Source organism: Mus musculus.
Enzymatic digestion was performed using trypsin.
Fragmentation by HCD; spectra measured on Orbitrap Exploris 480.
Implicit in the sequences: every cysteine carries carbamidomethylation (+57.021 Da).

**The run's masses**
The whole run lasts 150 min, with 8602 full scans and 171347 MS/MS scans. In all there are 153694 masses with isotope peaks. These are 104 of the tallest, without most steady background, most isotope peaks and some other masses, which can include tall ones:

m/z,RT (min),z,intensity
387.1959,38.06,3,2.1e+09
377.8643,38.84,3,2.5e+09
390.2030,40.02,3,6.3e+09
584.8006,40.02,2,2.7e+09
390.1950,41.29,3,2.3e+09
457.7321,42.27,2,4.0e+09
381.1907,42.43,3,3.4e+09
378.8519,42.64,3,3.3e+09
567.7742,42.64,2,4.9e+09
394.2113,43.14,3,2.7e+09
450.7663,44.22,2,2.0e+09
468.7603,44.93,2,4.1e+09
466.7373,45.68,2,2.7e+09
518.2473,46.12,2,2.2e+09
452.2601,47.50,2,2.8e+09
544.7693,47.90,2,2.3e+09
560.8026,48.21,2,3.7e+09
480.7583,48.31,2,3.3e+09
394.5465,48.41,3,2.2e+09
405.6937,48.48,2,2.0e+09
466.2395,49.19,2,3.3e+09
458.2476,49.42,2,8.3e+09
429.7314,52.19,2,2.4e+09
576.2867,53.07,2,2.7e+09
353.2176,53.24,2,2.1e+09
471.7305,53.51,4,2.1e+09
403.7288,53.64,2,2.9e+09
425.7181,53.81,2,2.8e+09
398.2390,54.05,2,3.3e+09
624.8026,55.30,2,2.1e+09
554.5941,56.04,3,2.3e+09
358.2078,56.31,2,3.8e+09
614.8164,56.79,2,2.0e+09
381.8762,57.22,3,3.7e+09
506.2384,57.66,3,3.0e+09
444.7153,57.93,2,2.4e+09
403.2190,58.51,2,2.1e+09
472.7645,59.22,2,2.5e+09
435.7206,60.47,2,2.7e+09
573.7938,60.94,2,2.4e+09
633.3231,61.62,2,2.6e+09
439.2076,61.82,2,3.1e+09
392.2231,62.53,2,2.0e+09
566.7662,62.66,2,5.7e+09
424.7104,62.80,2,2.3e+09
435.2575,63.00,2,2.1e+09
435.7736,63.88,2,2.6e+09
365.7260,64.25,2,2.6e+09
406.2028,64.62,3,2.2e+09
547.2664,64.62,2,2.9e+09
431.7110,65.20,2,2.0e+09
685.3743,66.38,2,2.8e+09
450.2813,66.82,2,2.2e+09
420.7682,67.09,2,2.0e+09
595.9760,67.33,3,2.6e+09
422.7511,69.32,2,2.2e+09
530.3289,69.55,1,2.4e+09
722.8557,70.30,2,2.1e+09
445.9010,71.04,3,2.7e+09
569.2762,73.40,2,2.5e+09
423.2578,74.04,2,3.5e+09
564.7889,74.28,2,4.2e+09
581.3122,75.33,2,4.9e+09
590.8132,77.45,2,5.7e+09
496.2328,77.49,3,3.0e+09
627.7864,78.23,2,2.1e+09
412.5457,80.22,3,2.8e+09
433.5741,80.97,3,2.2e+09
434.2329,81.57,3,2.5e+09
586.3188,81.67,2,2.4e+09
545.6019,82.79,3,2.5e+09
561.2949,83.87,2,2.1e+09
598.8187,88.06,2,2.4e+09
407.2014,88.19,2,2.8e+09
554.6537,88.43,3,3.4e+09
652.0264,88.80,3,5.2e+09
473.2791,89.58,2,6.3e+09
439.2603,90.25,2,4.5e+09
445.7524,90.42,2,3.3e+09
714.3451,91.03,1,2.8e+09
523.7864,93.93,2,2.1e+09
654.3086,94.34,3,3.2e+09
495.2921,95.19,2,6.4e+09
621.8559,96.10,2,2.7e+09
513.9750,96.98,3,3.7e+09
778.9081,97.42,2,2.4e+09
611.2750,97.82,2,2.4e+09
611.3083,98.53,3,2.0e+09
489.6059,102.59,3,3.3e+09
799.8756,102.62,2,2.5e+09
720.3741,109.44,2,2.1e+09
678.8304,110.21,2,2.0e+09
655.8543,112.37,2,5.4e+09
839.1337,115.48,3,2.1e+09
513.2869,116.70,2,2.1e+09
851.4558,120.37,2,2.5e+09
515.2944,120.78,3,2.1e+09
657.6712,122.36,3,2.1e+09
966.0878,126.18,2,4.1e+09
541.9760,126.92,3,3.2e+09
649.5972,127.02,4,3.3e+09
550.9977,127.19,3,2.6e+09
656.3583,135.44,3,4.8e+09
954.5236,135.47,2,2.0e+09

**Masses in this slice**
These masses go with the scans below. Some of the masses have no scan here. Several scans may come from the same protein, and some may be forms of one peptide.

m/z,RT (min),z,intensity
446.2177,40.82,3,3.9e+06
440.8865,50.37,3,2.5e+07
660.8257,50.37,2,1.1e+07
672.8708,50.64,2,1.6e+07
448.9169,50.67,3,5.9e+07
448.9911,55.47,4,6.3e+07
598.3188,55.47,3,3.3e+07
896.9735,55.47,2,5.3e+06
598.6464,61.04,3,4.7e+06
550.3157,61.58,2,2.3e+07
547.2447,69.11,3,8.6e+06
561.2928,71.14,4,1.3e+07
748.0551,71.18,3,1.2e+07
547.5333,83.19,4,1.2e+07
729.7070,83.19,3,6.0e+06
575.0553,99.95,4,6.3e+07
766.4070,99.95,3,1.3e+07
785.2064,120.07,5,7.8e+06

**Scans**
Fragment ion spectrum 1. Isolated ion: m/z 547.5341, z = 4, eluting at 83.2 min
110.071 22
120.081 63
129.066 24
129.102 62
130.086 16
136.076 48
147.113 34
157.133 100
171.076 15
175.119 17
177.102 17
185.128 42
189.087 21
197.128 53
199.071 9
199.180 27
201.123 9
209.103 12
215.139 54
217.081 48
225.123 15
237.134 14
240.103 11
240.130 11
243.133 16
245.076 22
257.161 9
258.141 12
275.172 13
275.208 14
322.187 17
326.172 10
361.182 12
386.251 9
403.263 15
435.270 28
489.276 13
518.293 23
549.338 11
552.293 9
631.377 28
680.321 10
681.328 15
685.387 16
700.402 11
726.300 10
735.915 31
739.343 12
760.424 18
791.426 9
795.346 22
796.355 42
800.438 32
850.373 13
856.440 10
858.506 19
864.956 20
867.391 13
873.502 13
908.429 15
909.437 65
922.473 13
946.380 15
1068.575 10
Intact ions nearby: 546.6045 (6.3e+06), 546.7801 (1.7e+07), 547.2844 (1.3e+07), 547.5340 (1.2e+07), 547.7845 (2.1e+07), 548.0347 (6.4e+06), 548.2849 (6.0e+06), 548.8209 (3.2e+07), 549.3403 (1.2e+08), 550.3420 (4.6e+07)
Candidate peptides:
1. ELTDEEAERLQLEIDQKK [0.99]
From: Nuclear migration protein nudC (Nudc, O35685)
Matched peaks: y(1)-H2O 129.102, y(1)-NH3 130.086, y(1) 147.113, a(2) 215.139, b(2)-H2O 225.123, b(2) 243.133, y(2) 275.208, b(3)-H2O 326.172, y(3) 403.263, y(4) 518.293, y(5) 631.377, y(11)(2+) 700.402, y(12)(2+) 735.915, y(6) 760.424, y(13)-H2O(2+) 791.426, y(13)(2+) 800.438, y(14)-NH3(2+) 856.440, y(14)(2+) 864.956, y(7) 873.502, y(15)(2+) 922.473

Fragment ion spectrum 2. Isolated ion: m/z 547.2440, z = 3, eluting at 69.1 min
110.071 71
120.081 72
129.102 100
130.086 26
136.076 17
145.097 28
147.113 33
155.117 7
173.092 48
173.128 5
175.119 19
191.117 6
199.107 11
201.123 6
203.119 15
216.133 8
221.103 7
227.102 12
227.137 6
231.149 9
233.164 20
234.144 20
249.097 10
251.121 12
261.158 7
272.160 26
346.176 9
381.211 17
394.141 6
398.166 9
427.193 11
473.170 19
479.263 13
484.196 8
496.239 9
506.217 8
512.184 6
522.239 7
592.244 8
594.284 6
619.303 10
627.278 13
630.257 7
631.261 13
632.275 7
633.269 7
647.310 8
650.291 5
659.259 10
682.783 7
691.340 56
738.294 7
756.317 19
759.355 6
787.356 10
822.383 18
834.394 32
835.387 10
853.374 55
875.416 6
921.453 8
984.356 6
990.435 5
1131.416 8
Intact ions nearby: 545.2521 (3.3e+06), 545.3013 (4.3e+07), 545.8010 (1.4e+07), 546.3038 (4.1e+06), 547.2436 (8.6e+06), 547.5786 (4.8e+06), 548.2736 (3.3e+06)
Candidate peptides:
1. KFMDQHPEMDFSK [0.99]
From: Nuclear migration protein nudC (Nudc, O35685)
Matched peaks: imm(H) 110.071, imm(F) 120.081, y(1)-H2O 129.102, y(1)-NH3 130.086, y(1) 147.113, y(2)-H2O 216.133, y(2) 234.144, y(3) 381.211, int. FMD 394.141, y(7)(2+) 427.193, int. PEMD 473.170, y(4) 496.239, b(4) 522.239, y(5) 627.278, b(10)(2+) 630.257, b(5)-NH3 633.269, b(5) 650.291, y(11)(2+) 682.783, y(6) 756.317, a(6) 759.355, b(6) 787.356, y(7) 853.374, y(8) 990.435

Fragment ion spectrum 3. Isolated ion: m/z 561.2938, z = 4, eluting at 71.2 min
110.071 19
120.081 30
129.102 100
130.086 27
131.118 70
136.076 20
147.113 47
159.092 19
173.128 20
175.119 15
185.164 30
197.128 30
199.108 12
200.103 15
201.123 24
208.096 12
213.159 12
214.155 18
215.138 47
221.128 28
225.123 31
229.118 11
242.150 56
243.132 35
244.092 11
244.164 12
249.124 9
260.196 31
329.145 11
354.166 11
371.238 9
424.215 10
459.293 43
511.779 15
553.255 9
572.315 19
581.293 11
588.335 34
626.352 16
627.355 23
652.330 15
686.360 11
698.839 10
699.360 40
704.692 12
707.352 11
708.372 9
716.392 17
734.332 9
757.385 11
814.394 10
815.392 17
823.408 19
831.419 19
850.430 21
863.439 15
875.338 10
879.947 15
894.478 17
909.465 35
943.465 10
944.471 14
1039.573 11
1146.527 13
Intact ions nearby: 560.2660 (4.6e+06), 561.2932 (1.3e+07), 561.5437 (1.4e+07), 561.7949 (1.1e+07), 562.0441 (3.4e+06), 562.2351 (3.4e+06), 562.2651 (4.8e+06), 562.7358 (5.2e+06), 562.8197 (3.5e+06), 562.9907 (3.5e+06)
Candidate peptides:
1. LQLEIDQKKDAEDQEAQLK [0.99]
From: Nuclear migration protein nudC (Nudc, O35685)
Matched peaks: y(1)-H2O 129.102, y(1)-NH3 130.086, y(1) 147.113, a(2) 214.155, b(2)-NH3 225.123, b(2) 242.150, y(2) 260.196, int. QEA 329.145, y(4) 459.293, y(5) 588.335, b(18)(3+) 699.360, y(6) 716.392, y(13)-NH3(2+) 757.385, y(7)-NH3 814.394, y(14)(2+) 823.408, y(7) 831.419, y(15)(2+) 879.947, y(16)(2+) 944.471, y(10) 1146.527

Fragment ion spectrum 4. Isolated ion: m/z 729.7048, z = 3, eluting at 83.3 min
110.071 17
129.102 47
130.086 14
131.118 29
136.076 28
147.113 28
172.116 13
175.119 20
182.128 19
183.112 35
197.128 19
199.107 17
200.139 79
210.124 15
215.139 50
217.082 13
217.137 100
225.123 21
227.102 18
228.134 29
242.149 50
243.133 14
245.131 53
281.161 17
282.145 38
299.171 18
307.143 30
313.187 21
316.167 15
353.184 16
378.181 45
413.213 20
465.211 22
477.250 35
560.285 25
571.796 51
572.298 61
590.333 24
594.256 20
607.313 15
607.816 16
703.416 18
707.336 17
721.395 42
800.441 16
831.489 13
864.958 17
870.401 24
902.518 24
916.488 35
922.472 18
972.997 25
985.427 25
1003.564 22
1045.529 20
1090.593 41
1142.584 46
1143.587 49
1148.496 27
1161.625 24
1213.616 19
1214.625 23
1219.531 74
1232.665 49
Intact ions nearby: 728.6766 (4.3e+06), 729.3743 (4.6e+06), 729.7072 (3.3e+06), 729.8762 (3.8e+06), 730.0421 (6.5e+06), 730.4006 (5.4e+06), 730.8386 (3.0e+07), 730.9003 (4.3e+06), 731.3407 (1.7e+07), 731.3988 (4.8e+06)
The same neutral mass as scan 1, at another charge and at about the same time. Recurring here: that scan's b(2), y(1), y(13)(2+), y(14)(2+) and y(15)(2+).
Candidate peptides:
1. ELTDEEAERLQLEIDQKK [0.90]
From: Nuclear migration protein nudC (Nudc, O35685)
Matched peaks: y(1)-H2O 129.102, y(1)-NH3 130.086, y(1) 147.113, a(2) 215.139, b(2)-H2O 225.123, b(2) 243.133, y(13)(2+) 800.441, y(14)(2+) 864.958, y(15)(2+) 922.472, y(16)(2+) 972.997
Likely interfering peptide: QVAASTAQLLVACK, 2+, precursor 730.40. Ions: b(2) 228.134, b(3) 299.171, y(2) 307.143, y(3) 378.181, y(4) 477.250, y(5) 590.333, y(6) 703.416, y(8) 902.518, y(9) 1003.564, y(10) 1090.593, y(11) 1161.625, y(12) 1232.665

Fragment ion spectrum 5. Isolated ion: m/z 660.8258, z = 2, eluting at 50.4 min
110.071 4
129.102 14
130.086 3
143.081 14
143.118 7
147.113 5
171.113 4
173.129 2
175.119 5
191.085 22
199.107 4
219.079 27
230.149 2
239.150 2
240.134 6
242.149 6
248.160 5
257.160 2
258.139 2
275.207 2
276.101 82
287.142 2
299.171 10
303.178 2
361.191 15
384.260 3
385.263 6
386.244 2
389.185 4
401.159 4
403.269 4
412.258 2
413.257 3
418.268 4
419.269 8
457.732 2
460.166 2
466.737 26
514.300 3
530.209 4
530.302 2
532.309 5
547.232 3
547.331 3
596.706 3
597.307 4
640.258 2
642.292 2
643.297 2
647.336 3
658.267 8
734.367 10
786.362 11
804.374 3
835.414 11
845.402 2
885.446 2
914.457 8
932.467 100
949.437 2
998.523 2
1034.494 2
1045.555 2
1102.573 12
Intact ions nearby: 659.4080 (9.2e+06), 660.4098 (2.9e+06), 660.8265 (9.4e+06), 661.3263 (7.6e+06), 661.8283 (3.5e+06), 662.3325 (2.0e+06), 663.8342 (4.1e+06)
Candidate peptides:
1. SMGLPTSDEQKK [0.99]
From: Nuclear migration protein nudC (Nudc, O35685)
Matched peaks: y(1)-H2O 129.102, y(1)-NH3 130.086, int. GL-CO 143.118, y(1) 147.113, int. GL 171.113, a(2) 191.085, int. PT 199.107, b(2) 219.079, int. QK 257.160, y(2) 275.207, b(3) 276.101, a(4) 361.191, b(4) 389.185, y(3) 403.269, y(8)-H2O(2+) 457.732, int. SDEQ 460.166, y(8)(2+) 466.737, y(4)-H2O 514.300, int. PTSDE 530.209, y(4) 532.309, y(5) 647.336, int. PTSDEQ 658.267, y(6) 734.367, y(7) 835.414, y(8)-H2O 914.457, y(8) 932.467, y(9) 1045.555, y(10) 1102.573

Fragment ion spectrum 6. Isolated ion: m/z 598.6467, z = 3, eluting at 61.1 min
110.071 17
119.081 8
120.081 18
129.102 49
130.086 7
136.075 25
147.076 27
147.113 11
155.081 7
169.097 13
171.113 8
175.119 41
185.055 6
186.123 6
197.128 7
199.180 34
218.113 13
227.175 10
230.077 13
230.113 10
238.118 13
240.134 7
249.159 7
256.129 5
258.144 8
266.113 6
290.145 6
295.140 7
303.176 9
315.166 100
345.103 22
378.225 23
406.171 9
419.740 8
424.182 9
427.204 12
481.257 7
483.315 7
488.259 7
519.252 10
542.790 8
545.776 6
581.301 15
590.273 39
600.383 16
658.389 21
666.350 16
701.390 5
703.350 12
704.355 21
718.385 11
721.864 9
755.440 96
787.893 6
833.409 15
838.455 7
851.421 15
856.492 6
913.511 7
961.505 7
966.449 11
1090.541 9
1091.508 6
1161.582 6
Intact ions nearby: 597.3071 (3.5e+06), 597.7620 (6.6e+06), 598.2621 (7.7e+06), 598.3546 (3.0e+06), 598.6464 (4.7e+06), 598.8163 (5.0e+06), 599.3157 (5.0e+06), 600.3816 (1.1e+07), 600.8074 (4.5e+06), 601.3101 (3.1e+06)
Candidate peptides:
1. LITQTFN(+0.98)HHNQLAQK [0.90]
From: Nuclear migration protein nudC (Nudc, O35685)
Matched peaks: imm(H) 110.071, imm(F) 120.081, y(1)-H2O 129.102, y(1)-NH3 130.086, y(1) 147.113, a(2) 199.180, b(2) 227.175, y(2)-NH3 258.144, y(8)(2+) 488.259, y(9)(2+) 545.776, y(6) 701.390, y(7) 838.455, y(9) 1090.541

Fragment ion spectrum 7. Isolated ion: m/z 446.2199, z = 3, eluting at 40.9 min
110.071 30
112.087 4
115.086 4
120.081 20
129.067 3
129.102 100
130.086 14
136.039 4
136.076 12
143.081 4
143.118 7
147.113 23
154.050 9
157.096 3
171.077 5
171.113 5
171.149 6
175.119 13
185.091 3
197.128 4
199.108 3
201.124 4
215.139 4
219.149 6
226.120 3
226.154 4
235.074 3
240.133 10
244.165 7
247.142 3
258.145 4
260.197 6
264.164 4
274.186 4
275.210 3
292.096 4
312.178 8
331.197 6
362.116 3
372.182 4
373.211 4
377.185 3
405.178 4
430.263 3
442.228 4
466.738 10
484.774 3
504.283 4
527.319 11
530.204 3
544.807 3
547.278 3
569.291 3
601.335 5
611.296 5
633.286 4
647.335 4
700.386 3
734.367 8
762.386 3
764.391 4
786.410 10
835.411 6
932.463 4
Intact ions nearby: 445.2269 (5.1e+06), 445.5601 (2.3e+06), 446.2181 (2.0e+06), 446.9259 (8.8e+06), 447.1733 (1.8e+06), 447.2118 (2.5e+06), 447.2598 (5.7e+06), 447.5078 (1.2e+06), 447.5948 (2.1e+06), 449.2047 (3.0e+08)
Compared with scan 5, the neutral mass is about 16.00 Da heavier. The peaks in common include scan 5's y(1), y(2), y(5), y(6), y(7), y(8) and y(8)(2+). Shifted by that mass: scan 5's b(2) to 235.074, b(3) to 292.096, b(4) to 405.178.
Candidate peptides:
1. SM(+15.99)GLPTSDEQKK [0.99]
From: Nuclear migration protein nudC (Nudc, O35685)
Matched peaks: y(1)-H2O 129.102, y(1)-NH3 130.086, y(1) 147.113, b(2)-CH4SO 171.077, b(2) 235.074, y(4)-NH3(2+) 258.145, y(2) 275.210, b(3) 292.096, a(4) 377.185, b(4) 405.178, y(8)(2+) 466.738, y(5) 647.335, y(6) 734.367, y(7) 835.411, y(8) 932.463

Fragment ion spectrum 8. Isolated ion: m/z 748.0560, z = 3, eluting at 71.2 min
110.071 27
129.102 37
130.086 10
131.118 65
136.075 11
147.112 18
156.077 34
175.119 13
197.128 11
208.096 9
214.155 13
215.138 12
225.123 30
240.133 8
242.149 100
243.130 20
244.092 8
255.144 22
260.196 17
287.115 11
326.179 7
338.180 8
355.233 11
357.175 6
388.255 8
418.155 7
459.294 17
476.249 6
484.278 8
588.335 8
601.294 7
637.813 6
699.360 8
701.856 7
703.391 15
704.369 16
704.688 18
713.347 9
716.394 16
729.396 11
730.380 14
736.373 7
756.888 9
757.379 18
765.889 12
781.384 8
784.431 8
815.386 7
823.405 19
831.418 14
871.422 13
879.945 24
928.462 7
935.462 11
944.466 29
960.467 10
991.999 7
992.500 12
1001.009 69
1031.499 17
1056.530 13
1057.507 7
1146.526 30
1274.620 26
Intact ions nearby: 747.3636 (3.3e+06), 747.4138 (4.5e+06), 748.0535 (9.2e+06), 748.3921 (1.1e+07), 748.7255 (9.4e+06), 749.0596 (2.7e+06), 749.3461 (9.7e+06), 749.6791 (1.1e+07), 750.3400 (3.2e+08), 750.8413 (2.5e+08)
Same neutral mass as scan 3, at another charge and at about the same time. Recurring here: scan 3's y(4), y(5), y(6), y(7), y(10), y(14)(2+), y(15)(2+) and y(16)(2+).
Candidate peptides:
1. LQLEIDQKKDAEDQEAQLK [0.99]
From: Nuclear migration protein nudC (Nudc, O35685)
Matched peaks: y(1)-H2O 129.102, y(1)-NH3 130.086, y(1) 147.112, a(2) 214.155, b(2)-NH3 225.123, b(2) 242.149, int. DQ 244.092, y(2) 260.196, b(3) 355.233, int. IDQ 357.175, y(3) 388.255, y(4) 459.294, b(4) 484.278, y(5) 588.335, y(11)(2+) 637.813, y(6)-NH3 699.360, y(12)(2+) 701.856, y(6) 716.394, y(13)-H2O(2+) 756.888, y(13)-NH3(2+) 757.379, y(13)(2+) 765.889, y(14)(2+) 823.405, y(7) 831.418, y(15)(2+) 879.945, y(16)-H2O(2+) 935.462, y(16)(2+) 944.466, y(8) 960.467, y(17)-NH3(2+) 992.500, y(17)(2+) 1001.009, y(9) 1031.499, y(18)-NH3(2+) 1056.530, y(10) 1146.526, y(11) 1274.620

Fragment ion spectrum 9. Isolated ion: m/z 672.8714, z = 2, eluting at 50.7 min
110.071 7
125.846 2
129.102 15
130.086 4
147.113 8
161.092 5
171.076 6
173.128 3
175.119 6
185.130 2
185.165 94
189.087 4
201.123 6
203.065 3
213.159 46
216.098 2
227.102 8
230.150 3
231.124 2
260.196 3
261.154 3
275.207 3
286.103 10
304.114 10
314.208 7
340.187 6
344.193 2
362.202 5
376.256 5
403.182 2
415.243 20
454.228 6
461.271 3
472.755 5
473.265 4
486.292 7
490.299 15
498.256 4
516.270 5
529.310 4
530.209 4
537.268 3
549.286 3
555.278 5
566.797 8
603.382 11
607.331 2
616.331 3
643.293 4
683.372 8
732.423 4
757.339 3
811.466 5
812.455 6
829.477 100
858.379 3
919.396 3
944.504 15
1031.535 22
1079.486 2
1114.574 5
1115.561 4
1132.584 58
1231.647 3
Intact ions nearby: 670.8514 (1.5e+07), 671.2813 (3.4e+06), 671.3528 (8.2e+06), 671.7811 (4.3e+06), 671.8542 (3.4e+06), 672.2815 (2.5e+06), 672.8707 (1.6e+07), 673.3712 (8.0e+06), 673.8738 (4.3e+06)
Candidate peptides:
1. LVTSDPEINTKK [0.99]
From: Nuclear migration protein nudC (Nudc, O35685)
Matched peaks: y(1)-H2O 129.102, y(1)-NH3 130.086, y(1) 147.113, int. TS-CO 161.092, int. TS-H2O 171.076, int. VT-CO 173.128, a(2) 185.165, int. TS 189.087, int. VT 201.123, int. SD 203.065, b(2) 213.159, int. NT 216.098, int. PE 227.102, int. TK 230.150, y(2) 275.207, int. TSD-H2O 286.103, int. TSD 304.114, b(3) 314.208, int. PEI 340.187, int. NTK 344.193, y(3) 376.256, int. VTSD 403.182, y(7)(2+) 415.243, int. PEIN 454.228, y(8)(2+) 472.755, y(4) 490.299, b(5)-H2O 498.256, b(5) 516.270, int. PEINT 555.278, y(10)(2+) 566.797, y(5) 603.382, y(11)(2+) 616.331, int. PEINTK 683.372, y(6) 732.423, y(7)-H2O 811.466, y(7)-NH3 812.455, y(7) 829.477, y(8) 944.504, y(9) 1031.535, y(10)-H2O 1114.574, y(10)-NH3 1115.561, y(10) 1132.584, y(11) 1231.647

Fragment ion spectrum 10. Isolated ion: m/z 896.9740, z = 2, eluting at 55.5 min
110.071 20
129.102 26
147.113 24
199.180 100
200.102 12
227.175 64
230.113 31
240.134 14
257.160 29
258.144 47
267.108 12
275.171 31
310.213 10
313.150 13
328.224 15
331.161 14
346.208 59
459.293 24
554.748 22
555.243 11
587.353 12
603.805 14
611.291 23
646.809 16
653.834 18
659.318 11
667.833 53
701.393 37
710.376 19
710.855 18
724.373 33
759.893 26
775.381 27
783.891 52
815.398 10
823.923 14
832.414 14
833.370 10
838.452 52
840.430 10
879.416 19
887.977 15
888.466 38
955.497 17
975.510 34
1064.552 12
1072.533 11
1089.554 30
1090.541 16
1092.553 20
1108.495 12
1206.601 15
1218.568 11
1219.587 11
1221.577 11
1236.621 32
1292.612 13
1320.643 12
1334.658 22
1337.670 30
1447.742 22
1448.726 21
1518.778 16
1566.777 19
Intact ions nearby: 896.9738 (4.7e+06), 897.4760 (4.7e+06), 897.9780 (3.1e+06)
Compared with scan 6, the neutral mass is about 0.98 Da lighter. Shared peaks include scan 6's b(2), y(1), y(6) and y(7). Moved by the same mass: that scan's y(9) to 1089.554.
Candidate peptides:
1. LITQTFNHHNQLAQK [0.99]
From: Nuclear migration protein nudC (Nudc, O35685)
Matched peaks: imm(H) 110.071, y(1)-H2O 129.102, y(1) 147.113, a(2) 199.180, int. AQ 200.102, b(2) 227.175, int. TQ 230.113, y(2)-H2O 257.160, y(2)-NH3 258.144, y(2) 275.171, b(3)-H2O 310.213, int. TQT-H2O 313.150, b(3) 328.224, int. TQT 331.161, y(3) 346.208, y(4) 459.293, y(5) 587.353, b(10)(2+) 603.805, b(11)-NH3(2+) 659.318, b(11)(2+) 667.833, y(6) 701.393, b(12)(2+) 724.373, b(13)(2+) 759.893, y(13)-NH3(2+) 775.381, y(13)(2+) 783.891, b(14)(2+) 823.923, y(7) 838.452, y(14)(2+) 840.430, precursor-H2O(2+) 887.977, precursor-NH3(2+) 888.466, b(8) 955.497, y(8) 975.510, y(9)-NH3 1072.533, y(9) 1089.554, b(9) 1092.553, b(10) 1206.601, y(10)-NH3 1219.587, y(10) 1236.621, y(11)-NH3 1320.643, b(11) 1334.658, y(11) 1337.670, b(12) 1447.742, b(13) 1518.778, y(13) 1566.777

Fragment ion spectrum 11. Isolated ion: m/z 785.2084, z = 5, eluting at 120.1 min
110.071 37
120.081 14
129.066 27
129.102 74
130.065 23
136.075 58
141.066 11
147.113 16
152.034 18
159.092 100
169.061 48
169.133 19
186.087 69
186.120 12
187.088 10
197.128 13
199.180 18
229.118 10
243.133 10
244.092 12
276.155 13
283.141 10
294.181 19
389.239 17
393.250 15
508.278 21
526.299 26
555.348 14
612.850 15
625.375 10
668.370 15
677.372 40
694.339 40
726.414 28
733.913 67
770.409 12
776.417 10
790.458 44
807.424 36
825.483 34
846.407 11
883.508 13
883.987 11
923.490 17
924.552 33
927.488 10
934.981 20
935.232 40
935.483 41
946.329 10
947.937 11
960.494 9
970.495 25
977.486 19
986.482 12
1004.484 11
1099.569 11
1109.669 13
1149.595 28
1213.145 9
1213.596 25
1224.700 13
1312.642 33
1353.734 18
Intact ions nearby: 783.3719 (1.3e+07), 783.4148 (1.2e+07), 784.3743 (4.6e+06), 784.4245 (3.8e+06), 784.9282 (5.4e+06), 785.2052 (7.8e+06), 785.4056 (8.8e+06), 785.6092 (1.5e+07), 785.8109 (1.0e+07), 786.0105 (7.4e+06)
Candidate peptides:
1. GQPPVVDGELYNEVKVEESSWLIEDGKVVTVHLEK [0.99]
From: Nuclear migration protein nudC (Nudc, O35685)
Matched peaks: imm(H) 110.071, y(1)-H2O 129.102, imm(Y) 136.075, y(1) 147.113, imm(W) 159.092, b(2)-NH3 169.061, int. PV-CO 169.133, b(2) 186.087, y(3)-H2O(2+) 186.120, int. PV 197.128, int. EV 229.118, int. EL 243.133, int. NE 244.092, y(2) 276.155, b(3) 283.141, int. PPV 294.181, y(3) 389.239, int. PPVV 393.250, int. PPVVD 508.278, y(4) 526.299, y(11)(2+) 612.850, y(12)-H2O(2+) 668.370, y(12)(2+) 677.372, y(6) 726.414, y(13)(2+) 733.913, y(14)(2+) 790.458, y(7) 825.483, y(8) 924.552, y(19)(2+) 1099.569, y(10) 1109.669, y(21)(2+) 1213.145, y(11) 1224.700, y(12) 1353.734

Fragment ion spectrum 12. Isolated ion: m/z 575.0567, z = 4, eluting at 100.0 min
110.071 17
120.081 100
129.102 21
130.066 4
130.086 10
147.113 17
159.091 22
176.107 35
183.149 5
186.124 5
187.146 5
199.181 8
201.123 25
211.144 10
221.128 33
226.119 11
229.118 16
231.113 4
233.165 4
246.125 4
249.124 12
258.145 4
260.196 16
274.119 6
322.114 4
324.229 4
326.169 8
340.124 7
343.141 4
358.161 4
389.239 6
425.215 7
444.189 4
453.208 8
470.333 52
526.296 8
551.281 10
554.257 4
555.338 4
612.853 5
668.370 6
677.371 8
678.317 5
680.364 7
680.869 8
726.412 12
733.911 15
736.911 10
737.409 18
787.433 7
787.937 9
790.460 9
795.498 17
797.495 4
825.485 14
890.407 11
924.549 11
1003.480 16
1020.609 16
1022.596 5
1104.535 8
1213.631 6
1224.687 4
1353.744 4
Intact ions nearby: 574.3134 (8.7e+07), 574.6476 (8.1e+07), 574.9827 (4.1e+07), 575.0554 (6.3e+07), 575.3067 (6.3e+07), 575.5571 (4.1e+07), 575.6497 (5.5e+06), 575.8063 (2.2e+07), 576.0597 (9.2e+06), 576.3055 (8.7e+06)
Relative to scan 11, this peptide measures about 1624.81 Da lighter. Recurring here: that scan's y(7), y(8), y(11), y(11)(2+), y(12), y(12)(2+), y(13)(2+) and y(14)(2+).
Candidate peptides:
1. VEESSWLIEDGKVVTVHLEK [0.99]
From: Nuclear migration protein nudC (Nudc, O35685)
Matched peaks: imm(H) 110.071, y(1)-H2O 129.102, y(2)-NH3(2+) 130.066, y(1)-NH3 130.086, y(1) 147.113, imm(W) 159.091, y(4)(3+) 176.107, a(2) 201.123, b(2) 229.118, y(2)-H2O 258.145, b(3) 358.161, y(3) 389.239, y(4) 526.296, y(10)(2+) 555.338, y(11)(2+) 612.853, y(12)-H2O(2+) 668.370, y(12)(2+) 677.371, b(12)-H2O(2+) 678.317, y(6) 726.412, y(13)(2+) 733.911, y(14)(2+) 790.460, y(7) 825.485, y(8) 924.549, y(11) 1224.687, y(12) 1353.744

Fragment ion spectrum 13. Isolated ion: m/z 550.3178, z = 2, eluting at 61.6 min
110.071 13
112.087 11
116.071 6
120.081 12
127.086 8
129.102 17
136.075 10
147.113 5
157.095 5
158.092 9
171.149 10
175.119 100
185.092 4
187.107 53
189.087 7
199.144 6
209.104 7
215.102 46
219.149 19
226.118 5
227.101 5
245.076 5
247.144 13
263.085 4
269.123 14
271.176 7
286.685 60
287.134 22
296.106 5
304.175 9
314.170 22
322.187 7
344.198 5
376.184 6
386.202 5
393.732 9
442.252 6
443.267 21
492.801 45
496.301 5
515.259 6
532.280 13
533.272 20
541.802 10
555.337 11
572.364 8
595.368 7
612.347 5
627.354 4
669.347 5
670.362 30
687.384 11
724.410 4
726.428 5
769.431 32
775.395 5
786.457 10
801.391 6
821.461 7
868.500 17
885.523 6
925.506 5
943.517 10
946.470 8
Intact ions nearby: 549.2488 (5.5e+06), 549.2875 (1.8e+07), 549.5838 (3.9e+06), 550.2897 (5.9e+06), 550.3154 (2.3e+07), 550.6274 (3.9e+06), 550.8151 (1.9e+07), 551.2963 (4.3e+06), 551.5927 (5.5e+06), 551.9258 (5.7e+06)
Candidate peptides:
1. DVVVDIQRR [0.90]
From: Nuclear migration protein nudC (Nudc, O35685)
Matched peaks: imm(R-NH3) 112.087, y(1)-NH3 158.092, int. VV-CO 171.149, y(1) 175.119, a(2) 187.107, int. VV 199.144, b(2) 215.102, y(4)(2+) 286.685, b(3) 314.170, y(5)(2+) 344.198, y(6)(2+) 393.732, y(3)-NH3 442.252, y(7)(2+) 443.267, y(8)(2+) 492.801, precursor-NH3(2+) 541.802, y(4)-NH3 555.337, y(4) 572.364, y(5)-NH3 670.362, y(5) 687.384, y(6)-NH3 769.431, y(6) 786.457, y(7)-NH3 868.500, y(7) 885.523, b(8) 925.506
Likely interfering peptide: DTGKTPVEPEVAIHR, 3+, precursor 550.29. Ions: y(4) 496.301, y(5) 595.368, y(6) 724.410, y(7) 821.461

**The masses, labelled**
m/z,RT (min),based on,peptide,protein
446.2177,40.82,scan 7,SM(+15.99)GLPTSDEQKK,Nudc
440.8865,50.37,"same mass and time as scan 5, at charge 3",SMGLPTSDEQKK,Nudc
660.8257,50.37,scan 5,SMGLPTSDEQKK,Nudc
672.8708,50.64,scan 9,LVTSDPEINTKK,Nudc
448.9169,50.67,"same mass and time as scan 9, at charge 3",LVTSDPEINTKK,Nudc
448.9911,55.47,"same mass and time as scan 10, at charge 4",LITQTFNHHNQLAQK,Nudc
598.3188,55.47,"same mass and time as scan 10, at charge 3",LITQTFNHHNQLAQK,Nudc
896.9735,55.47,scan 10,LITQTFNHHNQLAQK,Nudc
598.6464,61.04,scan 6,LITQTFN(+0.98)HHNQLAQK,Nudc
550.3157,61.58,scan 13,DVVVDIQRR,Nudc
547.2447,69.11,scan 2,KFMDQHPEMDFSK,Nudc
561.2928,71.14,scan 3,LQLEIDQKKDAEDQEAQLK,Nudc
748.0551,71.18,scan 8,LQLEIDQKKDAEDQEAQLK,Nudc
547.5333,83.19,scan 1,ELTDEEAERLQLEIDQKK,Nudc
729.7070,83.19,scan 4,ELTDEEAERLQLEIDQKK,Nudc
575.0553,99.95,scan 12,VEESSWLIEDGKVVTVHLEK,Nudc
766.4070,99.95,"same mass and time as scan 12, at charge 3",VEESSWLIEDGKVVTVHLEK,Nudc
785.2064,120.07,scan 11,GQPPVVDGELYNEVKVEESSWLIEDGKVVTVHLEK,Nudc

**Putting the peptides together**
- Scans 1, 2, 3, 4, 5, 6, 7, 8, 9, 10, 11, 12 and 13: 9 peptides of Nuclear migration protein nudC (Nudc, O35685). These scans cover residues 54-68, 106-133, 198-206, 214-248, 258-269, 299-310 and 316-328 of its 332 residues.